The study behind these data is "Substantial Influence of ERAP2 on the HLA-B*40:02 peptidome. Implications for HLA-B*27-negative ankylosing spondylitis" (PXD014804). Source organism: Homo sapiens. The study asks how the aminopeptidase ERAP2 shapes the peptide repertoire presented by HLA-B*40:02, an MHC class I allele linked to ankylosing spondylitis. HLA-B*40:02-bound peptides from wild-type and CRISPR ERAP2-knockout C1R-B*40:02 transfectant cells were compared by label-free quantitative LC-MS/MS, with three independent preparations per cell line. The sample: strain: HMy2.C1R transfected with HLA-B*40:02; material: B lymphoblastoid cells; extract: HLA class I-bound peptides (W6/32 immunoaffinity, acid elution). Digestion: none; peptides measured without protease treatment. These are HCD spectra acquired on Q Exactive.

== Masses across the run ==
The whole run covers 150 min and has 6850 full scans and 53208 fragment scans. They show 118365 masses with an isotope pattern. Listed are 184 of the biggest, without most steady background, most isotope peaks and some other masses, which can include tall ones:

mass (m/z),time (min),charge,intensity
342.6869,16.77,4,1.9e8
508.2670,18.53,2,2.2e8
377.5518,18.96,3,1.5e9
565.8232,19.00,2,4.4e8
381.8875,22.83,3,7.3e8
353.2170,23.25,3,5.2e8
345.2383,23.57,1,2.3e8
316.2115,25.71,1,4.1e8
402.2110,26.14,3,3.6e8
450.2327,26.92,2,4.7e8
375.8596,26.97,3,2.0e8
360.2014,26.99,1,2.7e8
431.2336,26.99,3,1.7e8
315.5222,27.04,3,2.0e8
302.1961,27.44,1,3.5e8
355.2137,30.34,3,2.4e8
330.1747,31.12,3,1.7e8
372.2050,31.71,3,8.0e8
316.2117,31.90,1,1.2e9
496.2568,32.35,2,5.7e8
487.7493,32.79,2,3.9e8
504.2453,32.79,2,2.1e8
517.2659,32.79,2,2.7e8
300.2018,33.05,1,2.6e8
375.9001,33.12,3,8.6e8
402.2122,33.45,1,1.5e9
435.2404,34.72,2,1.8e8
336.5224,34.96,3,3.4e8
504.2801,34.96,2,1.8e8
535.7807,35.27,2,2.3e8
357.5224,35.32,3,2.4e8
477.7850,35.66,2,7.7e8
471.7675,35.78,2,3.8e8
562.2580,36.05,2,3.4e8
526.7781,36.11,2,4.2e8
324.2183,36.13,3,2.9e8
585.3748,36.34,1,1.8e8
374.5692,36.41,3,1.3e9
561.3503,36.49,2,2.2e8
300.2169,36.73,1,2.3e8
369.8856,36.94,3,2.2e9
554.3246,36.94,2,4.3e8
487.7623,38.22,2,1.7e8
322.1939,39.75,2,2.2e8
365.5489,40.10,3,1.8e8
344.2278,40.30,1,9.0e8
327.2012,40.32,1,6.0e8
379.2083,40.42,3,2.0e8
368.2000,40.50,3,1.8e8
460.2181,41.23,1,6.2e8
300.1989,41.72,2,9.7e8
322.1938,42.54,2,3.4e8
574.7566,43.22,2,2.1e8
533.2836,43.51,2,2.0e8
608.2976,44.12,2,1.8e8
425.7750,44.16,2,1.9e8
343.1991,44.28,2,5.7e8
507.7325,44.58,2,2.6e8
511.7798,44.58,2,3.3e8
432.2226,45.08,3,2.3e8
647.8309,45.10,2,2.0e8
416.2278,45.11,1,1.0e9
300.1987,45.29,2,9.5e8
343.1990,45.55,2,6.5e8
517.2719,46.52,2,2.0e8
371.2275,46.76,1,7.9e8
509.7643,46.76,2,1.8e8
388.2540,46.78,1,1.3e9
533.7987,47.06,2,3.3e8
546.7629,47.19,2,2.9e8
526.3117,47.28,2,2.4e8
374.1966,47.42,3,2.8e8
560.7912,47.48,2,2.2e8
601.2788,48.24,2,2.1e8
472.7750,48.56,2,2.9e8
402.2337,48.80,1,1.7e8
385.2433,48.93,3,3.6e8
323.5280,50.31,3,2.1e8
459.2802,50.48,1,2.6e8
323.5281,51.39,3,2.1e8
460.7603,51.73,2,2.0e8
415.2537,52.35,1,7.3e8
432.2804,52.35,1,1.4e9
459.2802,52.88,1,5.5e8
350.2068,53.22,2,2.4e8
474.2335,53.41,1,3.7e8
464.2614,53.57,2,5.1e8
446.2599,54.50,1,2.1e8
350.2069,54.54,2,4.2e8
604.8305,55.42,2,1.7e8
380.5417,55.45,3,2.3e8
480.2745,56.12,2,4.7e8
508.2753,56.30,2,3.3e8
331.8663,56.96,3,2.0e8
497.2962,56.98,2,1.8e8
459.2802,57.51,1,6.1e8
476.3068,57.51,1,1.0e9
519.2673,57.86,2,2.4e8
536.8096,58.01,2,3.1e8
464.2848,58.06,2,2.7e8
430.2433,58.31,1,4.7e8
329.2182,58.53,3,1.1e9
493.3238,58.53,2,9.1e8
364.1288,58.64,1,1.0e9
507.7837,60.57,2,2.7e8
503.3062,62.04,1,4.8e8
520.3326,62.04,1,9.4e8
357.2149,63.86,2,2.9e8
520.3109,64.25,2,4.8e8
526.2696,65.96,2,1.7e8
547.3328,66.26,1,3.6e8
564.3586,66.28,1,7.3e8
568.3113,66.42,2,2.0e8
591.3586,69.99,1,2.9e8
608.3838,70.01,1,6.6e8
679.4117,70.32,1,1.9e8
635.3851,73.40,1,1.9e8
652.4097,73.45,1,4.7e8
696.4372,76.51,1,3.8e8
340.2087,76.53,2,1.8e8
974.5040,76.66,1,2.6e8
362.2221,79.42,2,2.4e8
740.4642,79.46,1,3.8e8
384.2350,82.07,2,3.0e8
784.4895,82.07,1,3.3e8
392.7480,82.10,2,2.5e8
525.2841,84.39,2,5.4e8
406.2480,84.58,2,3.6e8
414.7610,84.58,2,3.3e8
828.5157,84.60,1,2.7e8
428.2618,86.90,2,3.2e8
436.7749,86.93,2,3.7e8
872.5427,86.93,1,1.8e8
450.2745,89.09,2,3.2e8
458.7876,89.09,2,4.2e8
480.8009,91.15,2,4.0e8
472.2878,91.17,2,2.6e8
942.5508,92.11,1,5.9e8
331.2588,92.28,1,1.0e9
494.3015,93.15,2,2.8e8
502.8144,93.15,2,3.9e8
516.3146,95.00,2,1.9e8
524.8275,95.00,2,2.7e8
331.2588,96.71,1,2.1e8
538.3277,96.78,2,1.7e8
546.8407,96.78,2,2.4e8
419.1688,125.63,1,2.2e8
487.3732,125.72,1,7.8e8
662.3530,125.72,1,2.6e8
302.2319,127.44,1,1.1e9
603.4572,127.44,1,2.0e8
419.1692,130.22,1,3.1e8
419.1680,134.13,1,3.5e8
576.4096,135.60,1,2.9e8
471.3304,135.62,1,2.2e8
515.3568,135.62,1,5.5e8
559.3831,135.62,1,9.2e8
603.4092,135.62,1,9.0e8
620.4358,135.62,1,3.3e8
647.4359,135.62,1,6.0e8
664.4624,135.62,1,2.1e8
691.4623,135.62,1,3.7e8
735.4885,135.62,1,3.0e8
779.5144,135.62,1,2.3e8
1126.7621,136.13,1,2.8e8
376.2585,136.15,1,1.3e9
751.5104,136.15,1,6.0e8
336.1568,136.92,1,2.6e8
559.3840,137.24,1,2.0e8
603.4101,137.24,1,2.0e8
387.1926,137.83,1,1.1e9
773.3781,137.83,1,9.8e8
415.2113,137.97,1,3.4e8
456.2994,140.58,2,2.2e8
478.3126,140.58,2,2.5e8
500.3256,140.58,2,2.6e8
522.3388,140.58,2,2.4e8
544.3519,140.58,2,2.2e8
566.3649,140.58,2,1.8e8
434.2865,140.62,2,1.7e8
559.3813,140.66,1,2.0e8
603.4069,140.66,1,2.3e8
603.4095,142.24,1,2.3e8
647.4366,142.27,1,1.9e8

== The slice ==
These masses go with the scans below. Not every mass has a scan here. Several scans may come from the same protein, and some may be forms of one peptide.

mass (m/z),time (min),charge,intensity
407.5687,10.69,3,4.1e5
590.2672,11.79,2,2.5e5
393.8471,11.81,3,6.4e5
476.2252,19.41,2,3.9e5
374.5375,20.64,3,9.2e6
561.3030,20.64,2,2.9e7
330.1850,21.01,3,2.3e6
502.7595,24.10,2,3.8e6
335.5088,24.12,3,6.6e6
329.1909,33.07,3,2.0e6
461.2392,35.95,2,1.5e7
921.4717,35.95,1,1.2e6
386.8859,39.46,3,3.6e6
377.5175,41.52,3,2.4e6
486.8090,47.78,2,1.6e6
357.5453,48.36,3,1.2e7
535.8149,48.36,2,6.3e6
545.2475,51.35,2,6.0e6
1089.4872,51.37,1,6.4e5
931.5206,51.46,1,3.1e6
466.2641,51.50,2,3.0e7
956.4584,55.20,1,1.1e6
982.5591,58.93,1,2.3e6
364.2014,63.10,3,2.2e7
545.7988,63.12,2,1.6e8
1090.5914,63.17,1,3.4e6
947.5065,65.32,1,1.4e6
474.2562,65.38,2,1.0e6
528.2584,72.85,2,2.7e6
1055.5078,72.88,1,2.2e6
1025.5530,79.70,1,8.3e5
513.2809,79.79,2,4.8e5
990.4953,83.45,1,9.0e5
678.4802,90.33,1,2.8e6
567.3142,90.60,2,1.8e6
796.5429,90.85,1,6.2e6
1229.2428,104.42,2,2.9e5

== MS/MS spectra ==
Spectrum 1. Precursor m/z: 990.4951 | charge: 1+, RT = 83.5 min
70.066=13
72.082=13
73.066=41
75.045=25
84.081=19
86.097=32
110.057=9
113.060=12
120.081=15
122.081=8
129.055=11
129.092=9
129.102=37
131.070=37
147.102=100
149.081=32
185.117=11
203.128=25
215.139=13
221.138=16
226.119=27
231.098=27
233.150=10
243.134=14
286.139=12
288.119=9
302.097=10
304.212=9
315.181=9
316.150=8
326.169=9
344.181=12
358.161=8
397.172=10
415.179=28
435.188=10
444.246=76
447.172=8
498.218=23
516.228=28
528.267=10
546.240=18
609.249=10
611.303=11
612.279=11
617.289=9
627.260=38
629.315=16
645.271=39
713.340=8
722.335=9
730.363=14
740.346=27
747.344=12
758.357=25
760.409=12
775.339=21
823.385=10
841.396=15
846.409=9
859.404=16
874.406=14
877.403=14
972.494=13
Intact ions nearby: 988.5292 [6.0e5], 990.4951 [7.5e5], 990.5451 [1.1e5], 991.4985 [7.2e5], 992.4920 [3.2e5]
Ions assigned:
ion	m/z
y2 +TL	233.150
y7	760.409
b2 +TE	231.098
b3 +L	344.181
b5 +GD	516.228
b6 +E	645.271
b7 +L	758.357
b8 +T	859.404
y2-H2O	215.139
y6-H2O	629.315
b5-H2O	498.218
b6-H2O	627.260
b7-H2O	740.346
b8-H2O	841.396
a7	730.363
precursor-H2O	972.494
int LGD	286.139
int GDE	302.097
int DEL	358.161
int ELGD	415.179
immonium L/I	86.097
ID: TELGDELTL
Posterior probability: 0.95
Protein: Sterol regulatory element-binding protein 2 (SREBF2, Q12772)

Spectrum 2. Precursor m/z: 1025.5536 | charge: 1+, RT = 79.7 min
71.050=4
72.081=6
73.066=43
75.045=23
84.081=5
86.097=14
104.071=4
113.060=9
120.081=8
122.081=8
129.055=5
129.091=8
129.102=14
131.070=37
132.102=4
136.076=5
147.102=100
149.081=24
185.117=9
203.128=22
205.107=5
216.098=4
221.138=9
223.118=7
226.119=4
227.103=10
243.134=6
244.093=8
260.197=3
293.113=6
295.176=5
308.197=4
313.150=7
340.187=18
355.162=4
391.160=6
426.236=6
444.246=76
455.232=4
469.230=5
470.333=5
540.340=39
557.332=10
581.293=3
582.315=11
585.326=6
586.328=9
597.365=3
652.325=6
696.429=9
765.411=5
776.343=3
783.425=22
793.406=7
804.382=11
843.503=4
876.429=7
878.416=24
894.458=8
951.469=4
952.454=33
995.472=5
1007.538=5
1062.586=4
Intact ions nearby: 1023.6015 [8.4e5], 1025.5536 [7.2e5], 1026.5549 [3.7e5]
Ions assigned:
ion	m/z
y1 +L	132.102
y5	444.246
y6 +L	557.332
y8 +PE	783.425
b2 +LE	243.134
b3 +P	340.187
b4 +E	469.230
b5 +L	582.315
b9	894.458
y5-H2O	426.236
y8-H2O	765.411
precursor-H2O	1007.538
int GSA	216.098
int PGSA	313.150
int PELPGS	581.293
immonium L/I	86.097
ID: LEPELPGSAL
Posterior probability: 0.99
Protein: ADP-dependent glucokinase (ADPGK, Q9BRR6)

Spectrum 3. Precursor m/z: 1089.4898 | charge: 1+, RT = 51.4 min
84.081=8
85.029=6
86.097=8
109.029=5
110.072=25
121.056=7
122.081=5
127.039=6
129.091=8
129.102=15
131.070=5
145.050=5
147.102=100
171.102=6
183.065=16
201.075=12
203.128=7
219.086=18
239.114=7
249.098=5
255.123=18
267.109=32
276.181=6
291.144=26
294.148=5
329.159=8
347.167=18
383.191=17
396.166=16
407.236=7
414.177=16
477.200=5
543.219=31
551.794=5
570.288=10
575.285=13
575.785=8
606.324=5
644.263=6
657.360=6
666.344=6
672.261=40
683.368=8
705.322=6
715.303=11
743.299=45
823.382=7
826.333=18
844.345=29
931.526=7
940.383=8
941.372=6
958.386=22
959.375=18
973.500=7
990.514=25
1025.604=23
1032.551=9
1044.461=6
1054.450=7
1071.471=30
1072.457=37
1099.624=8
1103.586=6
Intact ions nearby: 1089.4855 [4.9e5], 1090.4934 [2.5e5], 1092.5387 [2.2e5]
Ions assigned:
ion	m/z
y7	823.382
b2 +HE	267.109
b3 +F	414.177
b4 +E	543.219
b5 +E	672.261
b6 +A	743.299
b7 +T	844.345
b8 +N	958.386
b7-H2O	826.333
b8-H2O	940.383
a2	239.114
a5	644.263
a6	715.303
precursor-H2O	1071.471
precursor-NH3	1072.457
int FEEA	477.200
immonium L/I	86.097
immonium H	110.072
ID: HEFEEATNL
Posterior probability: 0.99
Protein: Protein YIPF2 (YIPF2, Q9BWQ6)

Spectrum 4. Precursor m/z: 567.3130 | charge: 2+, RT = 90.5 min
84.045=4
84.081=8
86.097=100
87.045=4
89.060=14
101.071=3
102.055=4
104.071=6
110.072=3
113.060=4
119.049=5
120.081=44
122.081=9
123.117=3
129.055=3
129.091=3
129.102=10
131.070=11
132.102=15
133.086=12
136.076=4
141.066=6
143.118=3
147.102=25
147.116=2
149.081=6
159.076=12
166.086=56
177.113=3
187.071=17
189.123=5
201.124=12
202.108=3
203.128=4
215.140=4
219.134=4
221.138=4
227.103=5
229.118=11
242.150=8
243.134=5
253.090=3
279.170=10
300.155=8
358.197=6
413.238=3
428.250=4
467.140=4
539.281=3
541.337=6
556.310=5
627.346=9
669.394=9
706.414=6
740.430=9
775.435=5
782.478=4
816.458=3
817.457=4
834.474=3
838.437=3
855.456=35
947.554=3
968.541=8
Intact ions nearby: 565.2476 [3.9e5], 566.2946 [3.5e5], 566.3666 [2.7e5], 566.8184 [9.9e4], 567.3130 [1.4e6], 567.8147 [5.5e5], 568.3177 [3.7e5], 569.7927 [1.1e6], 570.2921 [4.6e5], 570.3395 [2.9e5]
Ions assigned:
ion	m/z
y1 +F	166.086
y2 +L	279.170
y6	706.414
y7 +Q	834.474
y8 +L	947.554
b2 +GE	187.071
b3 +L	300.155
b5 +QK	556.310
b6 +A	627.346
b7 +I	740.430
b8 +D	855.456
b9 +L	968.541
y7-H2O	816.458
b5-NH3	539.281
b8-NH3	838.437
a2	159.076
int ID-CO	201.124
int EL-CO	215.140
int ID	229.118
int LQ	242.150
int EL	243.134
int AIDL	413.238
int KAID	428.250
immonium E-H2O	84.045
immonium K-NH3	84.081
immonium L/I	86.097
immonium Q	101.071
immonium E	102.055
immonium F	120.081
ID: GELQKAIDLF
Posterior probability: 0.99
Protein: Putative protein FAM10A5 (ST13P5, Q8NFI4) (or a close relative)

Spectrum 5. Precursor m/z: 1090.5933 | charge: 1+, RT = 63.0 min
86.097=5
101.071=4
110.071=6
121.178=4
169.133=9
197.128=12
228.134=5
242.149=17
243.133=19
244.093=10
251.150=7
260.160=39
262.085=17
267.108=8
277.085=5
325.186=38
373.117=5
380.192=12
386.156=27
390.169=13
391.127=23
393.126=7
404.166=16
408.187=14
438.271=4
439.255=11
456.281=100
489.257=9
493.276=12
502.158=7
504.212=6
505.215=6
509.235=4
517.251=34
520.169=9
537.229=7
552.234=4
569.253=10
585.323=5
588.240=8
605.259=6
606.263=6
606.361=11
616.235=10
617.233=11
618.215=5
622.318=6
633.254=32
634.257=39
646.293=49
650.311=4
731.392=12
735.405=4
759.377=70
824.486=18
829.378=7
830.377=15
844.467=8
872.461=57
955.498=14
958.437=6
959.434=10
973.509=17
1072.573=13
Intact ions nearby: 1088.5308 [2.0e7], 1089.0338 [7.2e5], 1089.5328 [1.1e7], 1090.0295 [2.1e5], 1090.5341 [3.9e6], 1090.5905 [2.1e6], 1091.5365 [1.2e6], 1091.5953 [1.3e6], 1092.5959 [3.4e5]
Ions assigned:
ion	m/z
y7	824.486
b2 +HE	267.108
b3 +H	404.166
b4 +I	517.251
b5 +E	646.293
b6 +I	759.377
b7 +L	872.461
b8 +T	973.509
b8-H2O	955.498
a4	489.257
a7	844.467
precursor-H2O	1072.573
int EHI	380.192
int HIEI	493.276
int EHIE	509.235
immonium L/I	86.097
immonium H	110.071
ID: HEHIEILTV
Posterior probability: 0.99
Protein: Malignant T-cell-amplified sequence 1 (MCTS1, Q9ULC4)

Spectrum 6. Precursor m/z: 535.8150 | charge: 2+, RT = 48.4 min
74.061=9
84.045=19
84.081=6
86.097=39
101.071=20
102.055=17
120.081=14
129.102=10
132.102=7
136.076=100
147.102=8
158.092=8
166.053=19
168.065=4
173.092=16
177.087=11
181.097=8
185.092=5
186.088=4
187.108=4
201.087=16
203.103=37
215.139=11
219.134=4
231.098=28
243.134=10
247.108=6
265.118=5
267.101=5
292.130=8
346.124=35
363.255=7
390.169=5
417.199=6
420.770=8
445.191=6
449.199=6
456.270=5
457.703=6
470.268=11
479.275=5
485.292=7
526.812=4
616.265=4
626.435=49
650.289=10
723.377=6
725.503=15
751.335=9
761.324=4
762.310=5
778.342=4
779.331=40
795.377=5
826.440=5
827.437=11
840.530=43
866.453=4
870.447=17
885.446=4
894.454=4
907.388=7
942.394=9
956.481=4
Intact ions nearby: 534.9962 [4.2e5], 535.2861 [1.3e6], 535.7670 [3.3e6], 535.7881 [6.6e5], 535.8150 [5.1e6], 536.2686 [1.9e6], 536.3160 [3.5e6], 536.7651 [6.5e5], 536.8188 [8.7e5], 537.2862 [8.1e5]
Ions assigned:
ion	m/z
y1 +L	132.102
y5	626.435
y6 +V	725.503
y6²⁺	363.255
y7 +D	840.530
y7²⁺	420.770
y8²⁺ +E	485.292
b2 +TE	231.098
b3 +D	346.124
b4 +V	445.191
b7 +PRK	826.440
b8²⁺ +L	470.268
a1	74.061
a2	203.103
a4	417.199
precursor-H2O²⁺	526.812
immonium E-H2O	84.045
immonium K-NH3	84.081
immonium L/I	86.097
immonium E	102.055
ID: TEDVPRKLL
Posterior probability: 0.99
Protein: Large ribosomal subunit protein eL6 (RPL6, Q02878)

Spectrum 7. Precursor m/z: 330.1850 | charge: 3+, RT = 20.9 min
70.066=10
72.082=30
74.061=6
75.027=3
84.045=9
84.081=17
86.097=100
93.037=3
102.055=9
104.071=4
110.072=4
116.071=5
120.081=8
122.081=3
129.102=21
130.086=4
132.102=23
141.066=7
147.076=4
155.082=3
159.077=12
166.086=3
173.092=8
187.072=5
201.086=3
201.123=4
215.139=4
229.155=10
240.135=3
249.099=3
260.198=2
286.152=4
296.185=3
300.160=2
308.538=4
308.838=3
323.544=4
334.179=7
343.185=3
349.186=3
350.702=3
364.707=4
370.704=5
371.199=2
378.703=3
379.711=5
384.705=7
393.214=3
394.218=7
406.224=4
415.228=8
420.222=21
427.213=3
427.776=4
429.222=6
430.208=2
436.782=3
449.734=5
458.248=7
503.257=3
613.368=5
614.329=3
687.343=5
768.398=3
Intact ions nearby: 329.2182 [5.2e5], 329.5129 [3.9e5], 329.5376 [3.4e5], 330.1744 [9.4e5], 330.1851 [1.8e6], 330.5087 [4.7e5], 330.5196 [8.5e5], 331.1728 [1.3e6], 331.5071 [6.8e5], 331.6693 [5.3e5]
Ions assigned:
ion	m/z
y1 +L	132.102
b2 +AE	201.086
b5 +REK	614.329
b6²⁺ +A	343.185
b7²⁺ +A	378.703
b8²⁺ +T	429.222
y2-H2O	215.139
b6-H2O²⁺	334.179
b8-H2O²⁺	420.222
a2	173.092
immonium T	74.061
immonium E-H2O	84.045
immonium K-NH3	84.081
immonium L/I	86.097
immonium E	102.055
ID: AEREKAATL
Posterior probability: 0.99
Protein: Tuftelin (TUFT1, Q9NNX1)

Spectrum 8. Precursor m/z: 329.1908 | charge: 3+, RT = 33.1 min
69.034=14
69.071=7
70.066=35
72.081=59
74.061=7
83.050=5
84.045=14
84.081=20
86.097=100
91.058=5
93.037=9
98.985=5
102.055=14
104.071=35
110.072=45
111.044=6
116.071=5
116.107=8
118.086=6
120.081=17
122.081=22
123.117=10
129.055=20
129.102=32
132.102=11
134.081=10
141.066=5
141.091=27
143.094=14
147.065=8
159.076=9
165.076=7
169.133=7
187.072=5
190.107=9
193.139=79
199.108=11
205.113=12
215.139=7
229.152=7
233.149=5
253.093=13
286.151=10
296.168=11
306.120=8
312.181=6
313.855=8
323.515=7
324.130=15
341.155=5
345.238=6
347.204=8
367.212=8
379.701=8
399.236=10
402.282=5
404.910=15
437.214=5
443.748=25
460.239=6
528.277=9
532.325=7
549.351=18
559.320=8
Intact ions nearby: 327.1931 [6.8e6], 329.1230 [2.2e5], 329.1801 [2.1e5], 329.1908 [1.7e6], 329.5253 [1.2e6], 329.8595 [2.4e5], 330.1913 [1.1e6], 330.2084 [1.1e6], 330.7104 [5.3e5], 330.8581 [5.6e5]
Ions assigned:
ion	m/z
y1 +V	118.086
y3 +RK	402.282
y4 +F	549.351
b2 +HD	253.093
b3 +A	324.130
b4 +I	437.214
y2-NH3	229.152
y4-NH3	532.325
b3-H2O	306.120
precursor-NH3³⁺	323.515
immonium V	72.081
immonium K-NH3	84.081
immonium L/I	86.097
immonium H	110.072
immonium F	120.081
ID: HDAIFRKV
Posterior probability: 0.99
Protein: Eukaryotic translation initiation factor 4 gamma 2 (EIF4G2, P78344)

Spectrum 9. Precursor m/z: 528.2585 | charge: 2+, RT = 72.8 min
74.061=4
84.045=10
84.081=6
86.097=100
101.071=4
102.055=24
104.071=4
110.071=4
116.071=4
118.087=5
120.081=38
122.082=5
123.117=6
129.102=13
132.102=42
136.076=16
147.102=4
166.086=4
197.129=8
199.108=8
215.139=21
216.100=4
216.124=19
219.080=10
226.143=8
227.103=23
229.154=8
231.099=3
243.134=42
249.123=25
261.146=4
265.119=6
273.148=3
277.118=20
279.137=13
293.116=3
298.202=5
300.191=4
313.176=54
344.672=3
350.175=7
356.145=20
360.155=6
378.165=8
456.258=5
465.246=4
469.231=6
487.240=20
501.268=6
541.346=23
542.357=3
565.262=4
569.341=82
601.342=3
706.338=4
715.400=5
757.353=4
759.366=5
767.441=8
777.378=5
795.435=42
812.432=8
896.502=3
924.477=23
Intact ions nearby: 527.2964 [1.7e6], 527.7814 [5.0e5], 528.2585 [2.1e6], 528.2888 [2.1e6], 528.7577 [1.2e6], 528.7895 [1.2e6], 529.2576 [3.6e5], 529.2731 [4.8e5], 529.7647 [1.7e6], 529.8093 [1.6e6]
Ions assigned:
ion	m/z
y1 +L	132.102
y2 +M[Oxidation]	279.137
y3 +A	350.175
y5 +SQ	565.262
b2 +FE	277.118
b3 +T	378.165
b6 +ISQ	706.338
b7 +A	777.378
y2-CH4SO	215.139
y5-CH4SO	501.268
y7-CH4SO	715.400
b3-H2O	360.155
b7-H2O	759.366
a2	249.123
immonium T	74.061
immonium E-H2O	84.045
immonium L/I	86.097
immonium Q	101.071
immonium E	102.055
immonium F	120.081
ID: FETISQAM[Oxidation]L
Posterior probability: 0.99
Protein: Proteasome subunit beta type-3 (PSMB3, P49720)

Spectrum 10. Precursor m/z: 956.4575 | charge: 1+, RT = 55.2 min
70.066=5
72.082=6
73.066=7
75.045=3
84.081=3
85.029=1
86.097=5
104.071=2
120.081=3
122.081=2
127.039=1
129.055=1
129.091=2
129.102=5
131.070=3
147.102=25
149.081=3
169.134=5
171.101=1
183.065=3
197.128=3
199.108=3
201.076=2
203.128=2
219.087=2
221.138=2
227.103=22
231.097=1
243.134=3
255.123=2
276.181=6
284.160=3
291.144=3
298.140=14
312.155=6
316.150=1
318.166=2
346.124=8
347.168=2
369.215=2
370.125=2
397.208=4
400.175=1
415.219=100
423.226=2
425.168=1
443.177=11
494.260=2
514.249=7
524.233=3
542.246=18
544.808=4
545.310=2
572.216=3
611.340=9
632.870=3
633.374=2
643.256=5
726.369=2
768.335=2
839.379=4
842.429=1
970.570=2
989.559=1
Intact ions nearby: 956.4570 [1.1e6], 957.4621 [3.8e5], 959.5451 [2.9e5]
Ions assigned:
ion	m/z
y3 +EAV	318.166
y4 +P	415.219
y6 +PV	611.340
y7 +D	726.369
b2 +TE	231.097
b3 +D	346.124
b4 +P	443.177
b5 +V	542.246
b7 +PE	768.335
b8 +A	839.379
y4-H2O	397.208
b4-H2O	425.168
b5-H2O	524.233
a5	514.249
int PV-CO	169.134
int PV	197.128
int PE-CO	199.108
int PE	227.103
int PEA	298.140
int DPV	312.155
int PVPE	423.226
int PVPEA	494.260
immonium P	70.066
immonium V	72.082
ID: TEDPVPEAV
Posterior probability: 0.99
Protein: COMM domain-containing protein 7 (COMMD7, Q86VX2)

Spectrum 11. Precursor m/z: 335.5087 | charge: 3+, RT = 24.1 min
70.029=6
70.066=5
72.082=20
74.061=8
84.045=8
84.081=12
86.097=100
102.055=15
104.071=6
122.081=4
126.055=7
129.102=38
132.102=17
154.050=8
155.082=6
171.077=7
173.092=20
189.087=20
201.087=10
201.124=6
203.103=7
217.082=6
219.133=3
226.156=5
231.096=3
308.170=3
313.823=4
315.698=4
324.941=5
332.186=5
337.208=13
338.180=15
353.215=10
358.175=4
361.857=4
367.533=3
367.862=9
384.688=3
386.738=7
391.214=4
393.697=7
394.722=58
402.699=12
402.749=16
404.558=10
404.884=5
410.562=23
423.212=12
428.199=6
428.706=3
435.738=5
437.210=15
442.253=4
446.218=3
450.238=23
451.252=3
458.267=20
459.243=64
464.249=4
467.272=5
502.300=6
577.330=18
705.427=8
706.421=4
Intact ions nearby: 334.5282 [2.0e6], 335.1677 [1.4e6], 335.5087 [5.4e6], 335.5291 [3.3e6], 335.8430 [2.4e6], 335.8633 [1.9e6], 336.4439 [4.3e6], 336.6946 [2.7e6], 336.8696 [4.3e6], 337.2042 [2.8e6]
Ions assigned:
ion	m/z
y1 +L	132.102
y2 +S	219.133
y6²⁺	337.208
y7²⁺ +D	394.722
y8²⁺ +E	459.243
b2 +SE	217.082
b6²⁺	358.175
b7²⁺ +A	393.697
b8²⁺ +S	437.210
y2-H2O	201.124
y8-H2O²⁺	450.238
b7-H2O²⁺	384.688
a2	189.087
immonium E-H2O	84.045
immonium L/I	86.097
immonium E	102.055
ID: SEDRARASL
Posterior probability: 0.99
Protein: Tapasin-related protein (TAPBPL, Q9BX59)

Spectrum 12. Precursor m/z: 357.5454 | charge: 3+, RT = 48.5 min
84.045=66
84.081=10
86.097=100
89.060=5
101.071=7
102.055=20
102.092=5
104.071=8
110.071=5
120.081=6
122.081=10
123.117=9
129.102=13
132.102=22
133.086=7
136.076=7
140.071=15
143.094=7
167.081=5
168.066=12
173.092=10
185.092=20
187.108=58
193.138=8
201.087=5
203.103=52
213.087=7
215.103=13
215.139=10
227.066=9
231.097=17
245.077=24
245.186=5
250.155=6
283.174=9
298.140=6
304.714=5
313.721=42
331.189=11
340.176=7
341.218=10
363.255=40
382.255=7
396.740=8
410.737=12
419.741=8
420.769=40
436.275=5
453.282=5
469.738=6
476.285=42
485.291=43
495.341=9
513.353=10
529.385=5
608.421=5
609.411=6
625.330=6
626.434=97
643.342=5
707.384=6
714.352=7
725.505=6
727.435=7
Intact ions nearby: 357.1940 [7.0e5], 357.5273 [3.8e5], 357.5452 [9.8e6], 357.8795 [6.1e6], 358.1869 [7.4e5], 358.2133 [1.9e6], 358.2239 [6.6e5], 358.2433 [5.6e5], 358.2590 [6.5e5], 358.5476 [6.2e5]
Same neutral mass as scan 6, at another charge and at about the same time. The peaks in common include scan 6's b2, y1, y5, y6, y6²⁺, y7²⁺ and y8²⁺.
Ions assigned:
ion	m/z
y1 +L	132.102
y2 +L	245.186
y4 +RK	529.385
y5 +P	626.434
y5²⁺	313.721
y6 +V	725.505
y6²⁺	363.255
y7²⁺ +D	420.769
y8²⁺ +E	485.291
b2 +TE	231.097
y5-NH3	609.411
y8-H2O²⁺	476.285
b2-H2O	213.087
a2	203.103
int DV-CO	187.108
int DV	215.103
int ED-H2O	227.066
int ED	245.077
int PRK	382.255
int PRKL	495.341
immonium E-H2O	84.045
immonium K-NH3	84.081
immonium L/I	86.097
immonium E	102.055
ID: TEDVPRKLL
Posterior probability: 0.99
Protein: Large ribosomal subunit protein eL6 (RPL6, Q02878)

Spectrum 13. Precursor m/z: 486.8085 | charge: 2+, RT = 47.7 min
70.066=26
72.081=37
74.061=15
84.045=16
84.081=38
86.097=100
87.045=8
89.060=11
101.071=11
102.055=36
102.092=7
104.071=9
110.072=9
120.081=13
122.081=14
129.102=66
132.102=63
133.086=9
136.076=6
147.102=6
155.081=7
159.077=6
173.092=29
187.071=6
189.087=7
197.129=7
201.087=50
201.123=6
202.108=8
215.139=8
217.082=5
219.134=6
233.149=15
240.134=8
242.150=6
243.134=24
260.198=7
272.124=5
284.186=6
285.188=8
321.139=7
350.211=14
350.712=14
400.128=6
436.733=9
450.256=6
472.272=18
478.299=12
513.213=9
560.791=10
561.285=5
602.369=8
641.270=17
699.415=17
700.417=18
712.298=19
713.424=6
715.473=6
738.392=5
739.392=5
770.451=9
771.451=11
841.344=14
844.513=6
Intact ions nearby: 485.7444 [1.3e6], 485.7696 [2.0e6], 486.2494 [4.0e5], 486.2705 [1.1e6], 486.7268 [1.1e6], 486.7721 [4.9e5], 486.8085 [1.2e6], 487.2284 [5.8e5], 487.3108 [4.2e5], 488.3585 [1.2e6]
Ions assigned:
ion	m/z
y1 +L	132.102
y2 +K	260.198
y6	715.473
y7 +E	844.513
b6	713.424
y4-NH3	472.272
b2-H2O	240.134
precursor-NH3²⁺	478.299
immonium T	74.061
immonium E-H2O	84.045
immonium K-NH3	84.081
immonium L/I	86.097
immonium Q	101.071
immonium E	102.055
ID: KELLQTKL
Posterior probability: 0.50
Alternatives: KELQLKTL (confidence 0.10)

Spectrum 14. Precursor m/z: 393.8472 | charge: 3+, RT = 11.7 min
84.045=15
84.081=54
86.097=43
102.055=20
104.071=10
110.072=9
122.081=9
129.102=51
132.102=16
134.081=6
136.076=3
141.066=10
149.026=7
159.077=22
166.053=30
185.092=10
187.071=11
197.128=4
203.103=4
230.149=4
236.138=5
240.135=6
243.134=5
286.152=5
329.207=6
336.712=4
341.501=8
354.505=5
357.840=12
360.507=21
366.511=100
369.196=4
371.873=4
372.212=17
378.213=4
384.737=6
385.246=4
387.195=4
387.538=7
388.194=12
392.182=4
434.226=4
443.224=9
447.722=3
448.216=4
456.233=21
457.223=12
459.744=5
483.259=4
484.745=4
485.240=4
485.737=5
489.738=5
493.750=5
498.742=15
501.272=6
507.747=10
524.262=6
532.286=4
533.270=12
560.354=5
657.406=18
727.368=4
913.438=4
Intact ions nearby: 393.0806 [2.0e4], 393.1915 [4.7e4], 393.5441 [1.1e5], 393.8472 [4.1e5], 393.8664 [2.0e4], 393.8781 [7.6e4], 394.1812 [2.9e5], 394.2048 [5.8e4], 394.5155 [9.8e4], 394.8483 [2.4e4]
Ions assigned:
ion	m/z
y1 +M[Oxidation]	166.053
b2 +GE	187.071
b4²⁺ +KR	236.138
b8	913.438
b8²⁺	457.223
b9²⁺ +T	507.747
y2-CH4SO	203.103
b8-H2O²⁺	448.216
b9-H2O²⁺	498.742
a2	159.077
immonium E-H2O	84.045
immonium K-NH3	84.081
immonium E	102.055
ID: GEKRPESETM[Oxidation]
Posterior probability: 0.90
Protein: Nucleolar pre-ribosomal-associated protein 1 (URB1, O60287)

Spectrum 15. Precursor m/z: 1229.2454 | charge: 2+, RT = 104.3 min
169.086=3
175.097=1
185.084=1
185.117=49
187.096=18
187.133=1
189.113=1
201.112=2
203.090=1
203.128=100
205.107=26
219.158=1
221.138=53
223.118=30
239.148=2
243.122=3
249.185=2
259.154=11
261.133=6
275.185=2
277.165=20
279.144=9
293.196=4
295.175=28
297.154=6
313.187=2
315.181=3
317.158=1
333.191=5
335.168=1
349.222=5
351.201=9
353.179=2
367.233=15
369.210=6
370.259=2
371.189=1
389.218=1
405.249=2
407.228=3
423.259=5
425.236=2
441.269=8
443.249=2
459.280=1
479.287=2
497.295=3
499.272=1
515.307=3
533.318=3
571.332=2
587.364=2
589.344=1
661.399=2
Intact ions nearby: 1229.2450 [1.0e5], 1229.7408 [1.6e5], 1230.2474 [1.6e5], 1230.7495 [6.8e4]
Ions assigned: no ion series assigned
ID: not identified

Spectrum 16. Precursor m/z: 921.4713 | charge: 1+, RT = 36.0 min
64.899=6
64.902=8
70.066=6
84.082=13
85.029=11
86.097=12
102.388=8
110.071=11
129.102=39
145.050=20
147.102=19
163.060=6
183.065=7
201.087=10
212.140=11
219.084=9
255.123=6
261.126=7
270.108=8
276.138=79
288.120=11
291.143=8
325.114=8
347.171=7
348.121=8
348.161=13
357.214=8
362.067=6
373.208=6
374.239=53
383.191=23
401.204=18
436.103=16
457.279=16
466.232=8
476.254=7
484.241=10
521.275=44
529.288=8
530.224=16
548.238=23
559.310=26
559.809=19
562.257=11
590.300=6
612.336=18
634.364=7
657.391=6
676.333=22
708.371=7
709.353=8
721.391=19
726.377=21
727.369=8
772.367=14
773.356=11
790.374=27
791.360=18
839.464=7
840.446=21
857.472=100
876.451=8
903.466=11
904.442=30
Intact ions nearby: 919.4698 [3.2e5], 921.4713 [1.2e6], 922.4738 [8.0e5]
Ions assigned:
ion	m/z
y3 +KNL	374.239
y4 +M[Oxidation]	521.275
y5 +I	634.364
y6 +S	721.391
b2 +AE	201.087
b3 +S	288.120
b4 +I	401.204
b5 +M[Oxidation]	548.238
b6 +K	676.333
b7 +N	790.374
y4-CH4SO	457.279
y6-CH4SO	657.391
b4-H2O	383.191
b5-CH4SO	484.241
b5-H2O	530.224
b6-CH4SO	612.336
b7-CH4SO	726.377
b7-H2O	772.367
b7-NH3	773.356
a4	373.208
precursor-CH4SO	857.472
precursor-H2O	903.466
precursor-NH3	904.442
int SIM[Oxidation]	348.161
int SIM[Oxidation]K	476.254
immonium K-NH3	84.082
immonium L/I	86.097
ID: AESIM[Oxidation]KNL
Posterior probability: 0.99
Protein: L-lactate dehydrogenase A chain (LDHA, P00338)

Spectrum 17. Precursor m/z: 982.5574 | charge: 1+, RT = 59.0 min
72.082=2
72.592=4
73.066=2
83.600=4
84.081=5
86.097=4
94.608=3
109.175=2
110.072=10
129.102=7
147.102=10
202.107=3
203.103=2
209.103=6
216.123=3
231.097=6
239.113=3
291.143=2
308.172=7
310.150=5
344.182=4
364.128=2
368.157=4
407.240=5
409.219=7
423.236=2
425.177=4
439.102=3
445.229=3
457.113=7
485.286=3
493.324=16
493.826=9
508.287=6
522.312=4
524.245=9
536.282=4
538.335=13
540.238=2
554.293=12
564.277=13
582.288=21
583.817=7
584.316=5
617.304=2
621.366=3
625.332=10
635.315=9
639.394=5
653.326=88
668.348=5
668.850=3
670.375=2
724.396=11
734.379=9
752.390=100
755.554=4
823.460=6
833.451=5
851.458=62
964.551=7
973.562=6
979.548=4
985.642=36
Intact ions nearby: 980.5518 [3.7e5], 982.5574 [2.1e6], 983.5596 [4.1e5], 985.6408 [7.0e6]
Ions assigned:
ion	m/z
y5	538.335
b2 +TE	231.097
b3 +I	344.182
b4 +T	445.229
b5 +H	582.288
b6 +A	653.326
b7 +V	752.390
b8 +V	851.458
y6-H2O	621.366
b5-H2O	564.277
b6-H2O	635.315
b7-H2O	734.379
b8-H2O	833.451
a2	203.103
a5	554.293
a6	625.332
a7	724.396
precursor-H2O	964.551
int HA	209.103
int TH	239.113
int HAV	308.172
int THA	310.150
int HAVV	407.240
int THAV	409.219
int ITHA	423.236
immonium V	72.082
immonium L/I	86.097
immonium H	110.072
ID: TEITHAVVI
Posterior probability: 0.99
Protein: Eukaryotic translation initiation factor 3 subunit C-like protein (EIF3CL, B5ME19) (or a close relative)

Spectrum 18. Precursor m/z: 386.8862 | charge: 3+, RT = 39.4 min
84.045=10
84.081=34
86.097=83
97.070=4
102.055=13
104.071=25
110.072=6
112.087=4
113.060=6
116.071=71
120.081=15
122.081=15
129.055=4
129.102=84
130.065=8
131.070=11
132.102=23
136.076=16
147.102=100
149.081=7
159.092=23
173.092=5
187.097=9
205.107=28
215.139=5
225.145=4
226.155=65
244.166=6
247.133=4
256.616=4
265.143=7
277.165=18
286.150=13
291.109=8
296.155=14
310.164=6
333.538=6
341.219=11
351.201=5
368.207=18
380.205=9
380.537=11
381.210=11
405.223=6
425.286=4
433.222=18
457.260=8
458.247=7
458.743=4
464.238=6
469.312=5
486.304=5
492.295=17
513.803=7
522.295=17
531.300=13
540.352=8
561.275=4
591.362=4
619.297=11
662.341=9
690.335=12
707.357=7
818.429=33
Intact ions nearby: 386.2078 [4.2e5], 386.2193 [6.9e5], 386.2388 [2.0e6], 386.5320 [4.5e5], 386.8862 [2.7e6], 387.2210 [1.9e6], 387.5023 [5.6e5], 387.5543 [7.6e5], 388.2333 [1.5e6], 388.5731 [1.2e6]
Ions assigned:
ion	m/z
y1 +P	116.071
y2 +K	244.166
y3 +P	341.219
y4 +K	469.312
y5 +A	540.352
b2 +RE	286.150
b3 +F	433.222
b4 +W	619.297
b5 +A	690.335
b6 +K	818.429
b7²⁺ +P	458.247
b8²⁺ +K	522.295
y2-H2O	226.155
a3	405.223
a5	662.341
precursor-NH3³⁺	381.210
int AKPK	425.286
immonium E-H2O	84.045
immonium K-NH3	84.081
immonium E	102.055
immonium R-NH3	112.087
immonium F	120.081
immonium W	159.092
ID: REFWAKPKP
Posterior probability: 0.99
Protein: HIG1 domain family member 1A, mitochondrial (HIGD1A, Q9Y241)

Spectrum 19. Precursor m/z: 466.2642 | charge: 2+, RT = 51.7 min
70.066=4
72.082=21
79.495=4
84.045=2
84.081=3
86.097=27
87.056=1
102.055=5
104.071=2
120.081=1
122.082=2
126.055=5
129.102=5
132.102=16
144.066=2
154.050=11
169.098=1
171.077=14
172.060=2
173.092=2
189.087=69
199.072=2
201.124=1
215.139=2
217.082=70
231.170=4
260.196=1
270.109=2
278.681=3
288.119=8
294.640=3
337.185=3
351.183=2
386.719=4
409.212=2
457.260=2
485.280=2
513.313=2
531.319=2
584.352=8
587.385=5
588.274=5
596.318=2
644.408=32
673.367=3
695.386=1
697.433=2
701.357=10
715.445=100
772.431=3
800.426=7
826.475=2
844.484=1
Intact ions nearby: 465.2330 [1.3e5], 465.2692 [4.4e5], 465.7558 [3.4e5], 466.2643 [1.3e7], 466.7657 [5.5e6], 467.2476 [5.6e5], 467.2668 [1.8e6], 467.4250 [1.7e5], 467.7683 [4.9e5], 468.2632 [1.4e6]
Ions assigned:
ion	m/z
y1 +L	132.102
y2 +V	231.170
y5 +SRI	587.385
y6 +G	644.408
y7 +A	715.445
y8 +E	844.484
b2 +SE	217.082
b3 +A	288.119
b6 +GSR	588.274
b6²⁺	294.640
b7 +I	701.357
b7²⁺	351.183
b8 +V	800.426
y7-H2O	697.433
y8-H2O	826.475
b2-H2O	199.072
b3-H2O	270.109
a2	189.087
a7	673.367
a8	772.431
precursor-H2O²⁺	457.260
immonium V	72.082
immonium E-H2O	84.045
immonium L/I	86.097
immonium E	102.055
ID: SEAGSRIVL
Posterior probability: 0.99
Protein: ADP-dependent glucokinase (ADPGK, Q9BRR6)

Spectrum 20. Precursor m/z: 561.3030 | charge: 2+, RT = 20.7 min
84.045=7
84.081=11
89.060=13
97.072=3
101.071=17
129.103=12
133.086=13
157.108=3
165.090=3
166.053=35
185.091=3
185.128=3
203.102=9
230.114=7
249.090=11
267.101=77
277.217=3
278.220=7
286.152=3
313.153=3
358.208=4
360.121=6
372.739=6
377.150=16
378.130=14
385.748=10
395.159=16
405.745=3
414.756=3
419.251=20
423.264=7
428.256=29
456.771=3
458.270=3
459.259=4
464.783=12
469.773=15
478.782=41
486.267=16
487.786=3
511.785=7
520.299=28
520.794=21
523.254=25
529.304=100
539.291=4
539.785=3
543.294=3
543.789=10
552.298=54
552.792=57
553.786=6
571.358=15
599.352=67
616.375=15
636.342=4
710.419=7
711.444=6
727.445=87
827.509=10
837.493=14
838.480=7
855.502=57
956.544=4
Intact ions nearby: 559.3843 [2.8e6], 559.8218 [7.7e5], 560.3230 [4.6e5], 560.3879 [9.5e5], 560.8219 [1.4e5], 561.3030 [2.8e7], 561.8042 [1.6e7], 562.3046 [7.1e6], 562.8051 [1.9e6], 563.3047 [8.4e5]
Ions assigned:
ion	m/z
y1 +M[Oxidation]	166.053
y2 +T	267.101
y3 +Q	395.159
y4 +K	523.254
y5 +I	636.342
b2 +RE	286.152
b4 +TV	486.267
b5 +I	599.352
b6 +K	727.445
b7 +Q	855.502
b7²⁺	428.256
b8 +T	956.544
b8²⁺	478.782
y2-CH4SO	203.102
y2-H2O	249.090
y3-H2O	377.150
y3-NH3	378.130
y4-CH4SO	459.259
b6-NH3	710.419
b7-H2O	837.493
b7-NH3	838.480
b7-H2O²⁺	419.251
b8-H2O²⁺	469.773
a4	458.270
a5	571.358
a7	827.509
precursor-CH4SO²⁺	529.304
precursor-H2O²⁺	552.298
precursor-NH3²⁺	552.792
int QT	230.114
int KQT	358.208
immonium E-H2O	84.045
immonium K-NH3	84.081
immonium Q	101.071
ID: RETVIKQTM[Oxidation]
Posterior probability: 0.99
Protein: Translation machinery-associated protein 16 (TMA16, Q96EY4)

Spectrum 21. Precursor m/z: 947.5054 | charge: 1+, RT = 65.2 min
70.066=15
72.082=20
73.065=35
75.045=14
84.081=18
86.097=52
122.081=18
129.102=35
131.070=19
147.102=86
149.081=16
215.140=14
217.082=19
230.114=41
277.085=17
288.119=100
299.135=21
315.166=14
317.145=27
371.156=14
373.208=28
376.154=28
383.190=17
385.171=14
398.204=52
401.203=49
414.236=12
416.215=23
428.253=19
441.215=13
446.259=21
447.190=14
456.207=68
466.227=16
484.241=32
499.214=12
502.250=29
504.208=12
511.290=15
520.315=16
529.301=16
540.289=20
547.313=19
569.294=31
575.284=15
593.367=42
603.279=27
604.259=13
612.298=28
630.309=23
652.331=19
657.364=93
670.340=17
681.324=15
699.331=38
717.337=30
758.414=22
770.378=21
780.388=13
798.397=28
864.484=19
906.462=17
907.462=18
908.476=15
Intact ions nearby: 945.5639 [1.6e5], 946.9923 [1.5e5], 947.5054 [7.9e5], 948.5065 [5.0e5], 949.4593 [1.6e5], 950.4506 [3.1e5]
Ions assigned:
ion	m/z
y4	446.259
y5 +T	547.313
b2 +SE	217.082
b3 +A	288.119
b4 +I	401.203
b5 +T	502.250
b6 +Q	630.309
b7 +S	717.337
y4-H2O	428.253
y5-H2O	529.301
b4-H2O	383.190
b5-H2O	484.241
b6-H2O	612.298
b7-H2O	699.331
b8-H2O	798.397
a4	373.208
int TQS-H2O	299.135
int QSV	315.166
int TQS	317.145
int AITQ	414.236
int TQSV	416.215
immonium V	72.082
immonium L/I	86.097
ID: SEAITQSVL
Posterior probability: 0.99
Protein: Nucleolar pre-ribosomal-associated protein 1 (URB1, O60287)

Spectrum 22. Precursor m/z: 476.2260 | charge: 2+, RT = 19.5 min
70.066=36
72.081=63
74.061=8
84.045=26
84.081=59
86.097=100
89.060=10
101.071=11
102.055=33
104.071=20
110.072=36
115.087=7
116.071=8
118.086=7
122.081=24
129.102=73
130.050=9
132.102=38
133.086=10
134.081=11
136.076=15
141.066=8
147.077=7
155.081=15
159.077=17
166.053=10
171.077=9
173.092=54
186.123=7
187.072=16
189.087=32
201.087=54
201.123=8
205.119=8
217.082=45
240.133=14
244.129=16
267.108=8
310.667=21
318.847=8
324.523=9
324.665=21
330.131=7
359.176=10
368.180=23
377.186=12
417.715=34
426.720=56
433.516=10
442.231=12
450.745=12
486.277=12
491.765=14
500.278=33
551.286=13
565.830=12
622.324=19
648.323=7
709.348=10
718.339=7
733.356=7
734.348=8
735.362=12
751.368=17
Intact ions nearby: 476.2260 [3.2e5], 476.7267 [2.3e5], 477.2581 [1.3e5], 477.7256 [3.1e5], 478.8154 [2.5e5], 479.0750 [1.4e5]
Ions assigned:
ion	m/z
y1 +V	118.086
y5	551.286
y6 +A	622.324
y7 +E	751.368
b2 +AE	201.087
b3 +E	330.131
y2-CH4SO	201.123
y7-H2O	733.356
a2	173.092
immonium V	72.081
immonium T	74.061
immonium E-H2O	84.045
immonium K-NH3	84.081
immonium E	102.055
ID: AEEAGKTM[Oxidation]V
Posterior probability: 0.80
Protein: Nucleolar pre-ribosomal-associated protein 1 (URB1, O60287), if the peptide is right

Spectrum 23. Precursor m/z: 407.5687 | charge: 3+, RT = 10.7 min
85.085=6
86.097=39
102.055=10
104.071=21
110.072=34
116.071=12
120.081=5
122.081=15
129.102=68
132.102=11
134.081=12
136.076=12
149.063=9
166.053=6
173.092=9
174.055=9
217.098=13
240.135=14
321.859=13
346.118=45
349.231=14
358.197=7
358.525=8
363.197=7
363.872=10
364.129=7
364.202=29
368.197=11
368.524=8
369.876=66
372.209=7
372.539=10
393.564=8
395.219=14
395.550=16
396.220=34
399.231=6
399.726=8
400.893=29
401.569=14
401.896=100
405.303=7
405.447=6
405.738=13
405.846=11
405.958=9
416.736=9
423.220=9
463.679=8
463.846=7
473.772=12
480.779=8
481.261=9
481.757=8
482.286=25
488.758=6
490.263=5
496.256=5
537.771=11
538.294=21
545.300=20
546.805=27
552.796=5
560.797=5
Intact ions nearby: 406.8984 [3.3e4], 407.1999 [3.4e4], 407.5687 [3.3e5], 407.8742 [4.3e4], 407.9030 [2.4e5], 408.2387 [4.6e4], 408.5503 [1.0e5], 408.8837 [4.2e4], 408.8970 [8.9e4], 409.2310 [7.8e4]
Ions assigned:
ion	m/z
y1 +L	132.102
y5²⁺	349.231
y7²⁺ +HE	482.286
y7³⁺	321.859
y8²⁺ +E	546.805
b8²⁺	545.300
y7-NH3²⁺	473.772
y8-NH3²⁺	538.294
b2-H2O	240.135
precursor-H2O³⁺	401.569
precursor-NH3³⁺	401.896
immonium L/I	86.097
immonium E	102.055
immonium H	110.072
ID: KEHERPRRL
Posterior probability: 0.50
Alternatives: KEHENLKPLL (confidence 0.10)
Protein: Protein flightless-1 homolog (FLII, Q13045), if the peptide is right

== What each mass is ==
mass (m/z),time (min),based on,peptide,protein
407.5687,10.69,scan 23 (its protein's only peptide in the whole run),KEHERPRRL (only a guess),"FLII, if the peptide is right (rests on one peptide)"
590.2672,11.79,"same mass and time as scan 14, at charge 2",GEKRPESETM[Oxidation],URB1
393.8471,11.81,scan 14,GEKRPESETM[Oxidation],URB1
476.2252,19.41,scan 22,AEEAGKTM[Oxidation]V (uncertain),"URB1, if the peptide is right"
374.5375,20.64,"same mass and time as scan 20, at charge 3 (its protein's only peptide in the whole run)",RETVIKQTM[Oxidation],TMA16 (rests on one peptide)
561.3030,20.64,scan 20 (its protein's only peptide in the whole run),RETVIKQTM[Oxidation],TMA16 (rests on one peptide)
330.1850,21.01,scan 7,AEREKAATL,TUFT1
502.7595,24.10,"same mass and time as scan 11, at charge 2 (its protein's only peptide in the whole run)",SEDRARASL,TAPBPL (rests on one peptide)
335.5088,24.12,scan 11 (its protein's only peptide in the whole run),SEDRARASL,TAPBPL (rests on one peptide)
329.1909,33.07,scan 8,HDAIFRKV,EIF4G2
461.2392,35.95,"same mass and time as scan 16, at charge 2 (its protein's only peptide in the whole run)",AESIM[Oxidation]KNL,LDHA (rests on one peptide)
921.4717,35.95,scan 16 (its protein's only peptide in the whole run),AESIM[Oxidation]KNL,LDHA (rests on one peptide)
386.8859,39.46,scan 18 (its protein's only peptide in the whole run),REFWAKPKP,HIGD1A (rests on one peptide)
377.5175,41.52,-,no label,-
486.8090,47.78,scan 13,KELLQTKL (uncertain),-
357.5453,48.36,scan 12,TEDVPRKLL,RPL6
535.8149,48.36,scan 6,TEDVPRKLL,RPL6
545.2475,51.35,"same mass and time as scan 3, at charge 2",HEFEEATNL,YIPF2
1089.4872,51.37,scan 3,HEFEEATNL,YIPF2
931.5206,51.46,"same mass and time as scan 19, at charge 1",SEAGSRIVL,ADPGK
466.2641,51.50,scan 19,SEAGSRIVL,ADPGK
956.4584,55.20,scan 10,TEDPVPEAV,COMMD7
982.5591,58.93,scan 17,TEITHAVVI,EIF3CL (or a close relative)
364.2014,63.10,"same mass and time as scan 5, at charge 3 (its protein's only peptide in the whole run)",HEHIEILTV,MCTS1 (rests on one peptide)
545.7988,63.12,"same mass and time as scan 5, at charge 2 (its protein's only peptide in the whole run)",HEHIEILTV,MCTS1 (rests on one peptide)
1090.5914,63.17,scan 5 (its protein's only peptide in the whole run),HEHIEILTV,MCTS1 (rests on one peptide)
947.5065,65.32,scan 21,SEAITQSVL,URB1
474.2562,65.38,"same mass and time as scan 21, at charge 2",SEAITQSVL,URB1
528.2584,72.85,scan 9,FETISQAM[Oxidation]L,PSMB3
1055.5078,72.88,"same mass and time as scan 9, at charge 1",FETISQAM[Oxidation]L,PSMB3
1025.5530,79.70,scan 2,LEPELPGSAL,ADPGK
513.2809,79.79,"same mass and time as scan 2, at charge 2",LEPELPGSAL,ADPGK
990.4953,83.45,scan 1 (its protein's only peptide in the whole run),TELGDELTL,SREBF2 (rests on one peptide)
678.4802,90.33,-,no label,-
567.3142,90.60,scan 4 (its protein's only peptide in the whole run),GELQKAIDLF,ST13P5 (or a close relative) (rests on one peptide)
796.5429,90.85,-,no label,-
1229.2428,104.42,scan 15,no label,-

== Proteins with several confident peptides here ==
- Scans 2 and 19: 2 peptides of ADP-dependent glucokinase (ADPGK, Q9BRR6). These scans cover residues 23-32 and 438-446 of its 497 residues.
- Scans 14 and 21: 2 peptides of Nucleolar pre-ribosomal-associated protein 1 (URB1, O60287). These scans cover residues 87-96 and 1076-1084 of its 2271 residues. Scan 22 may belong here too.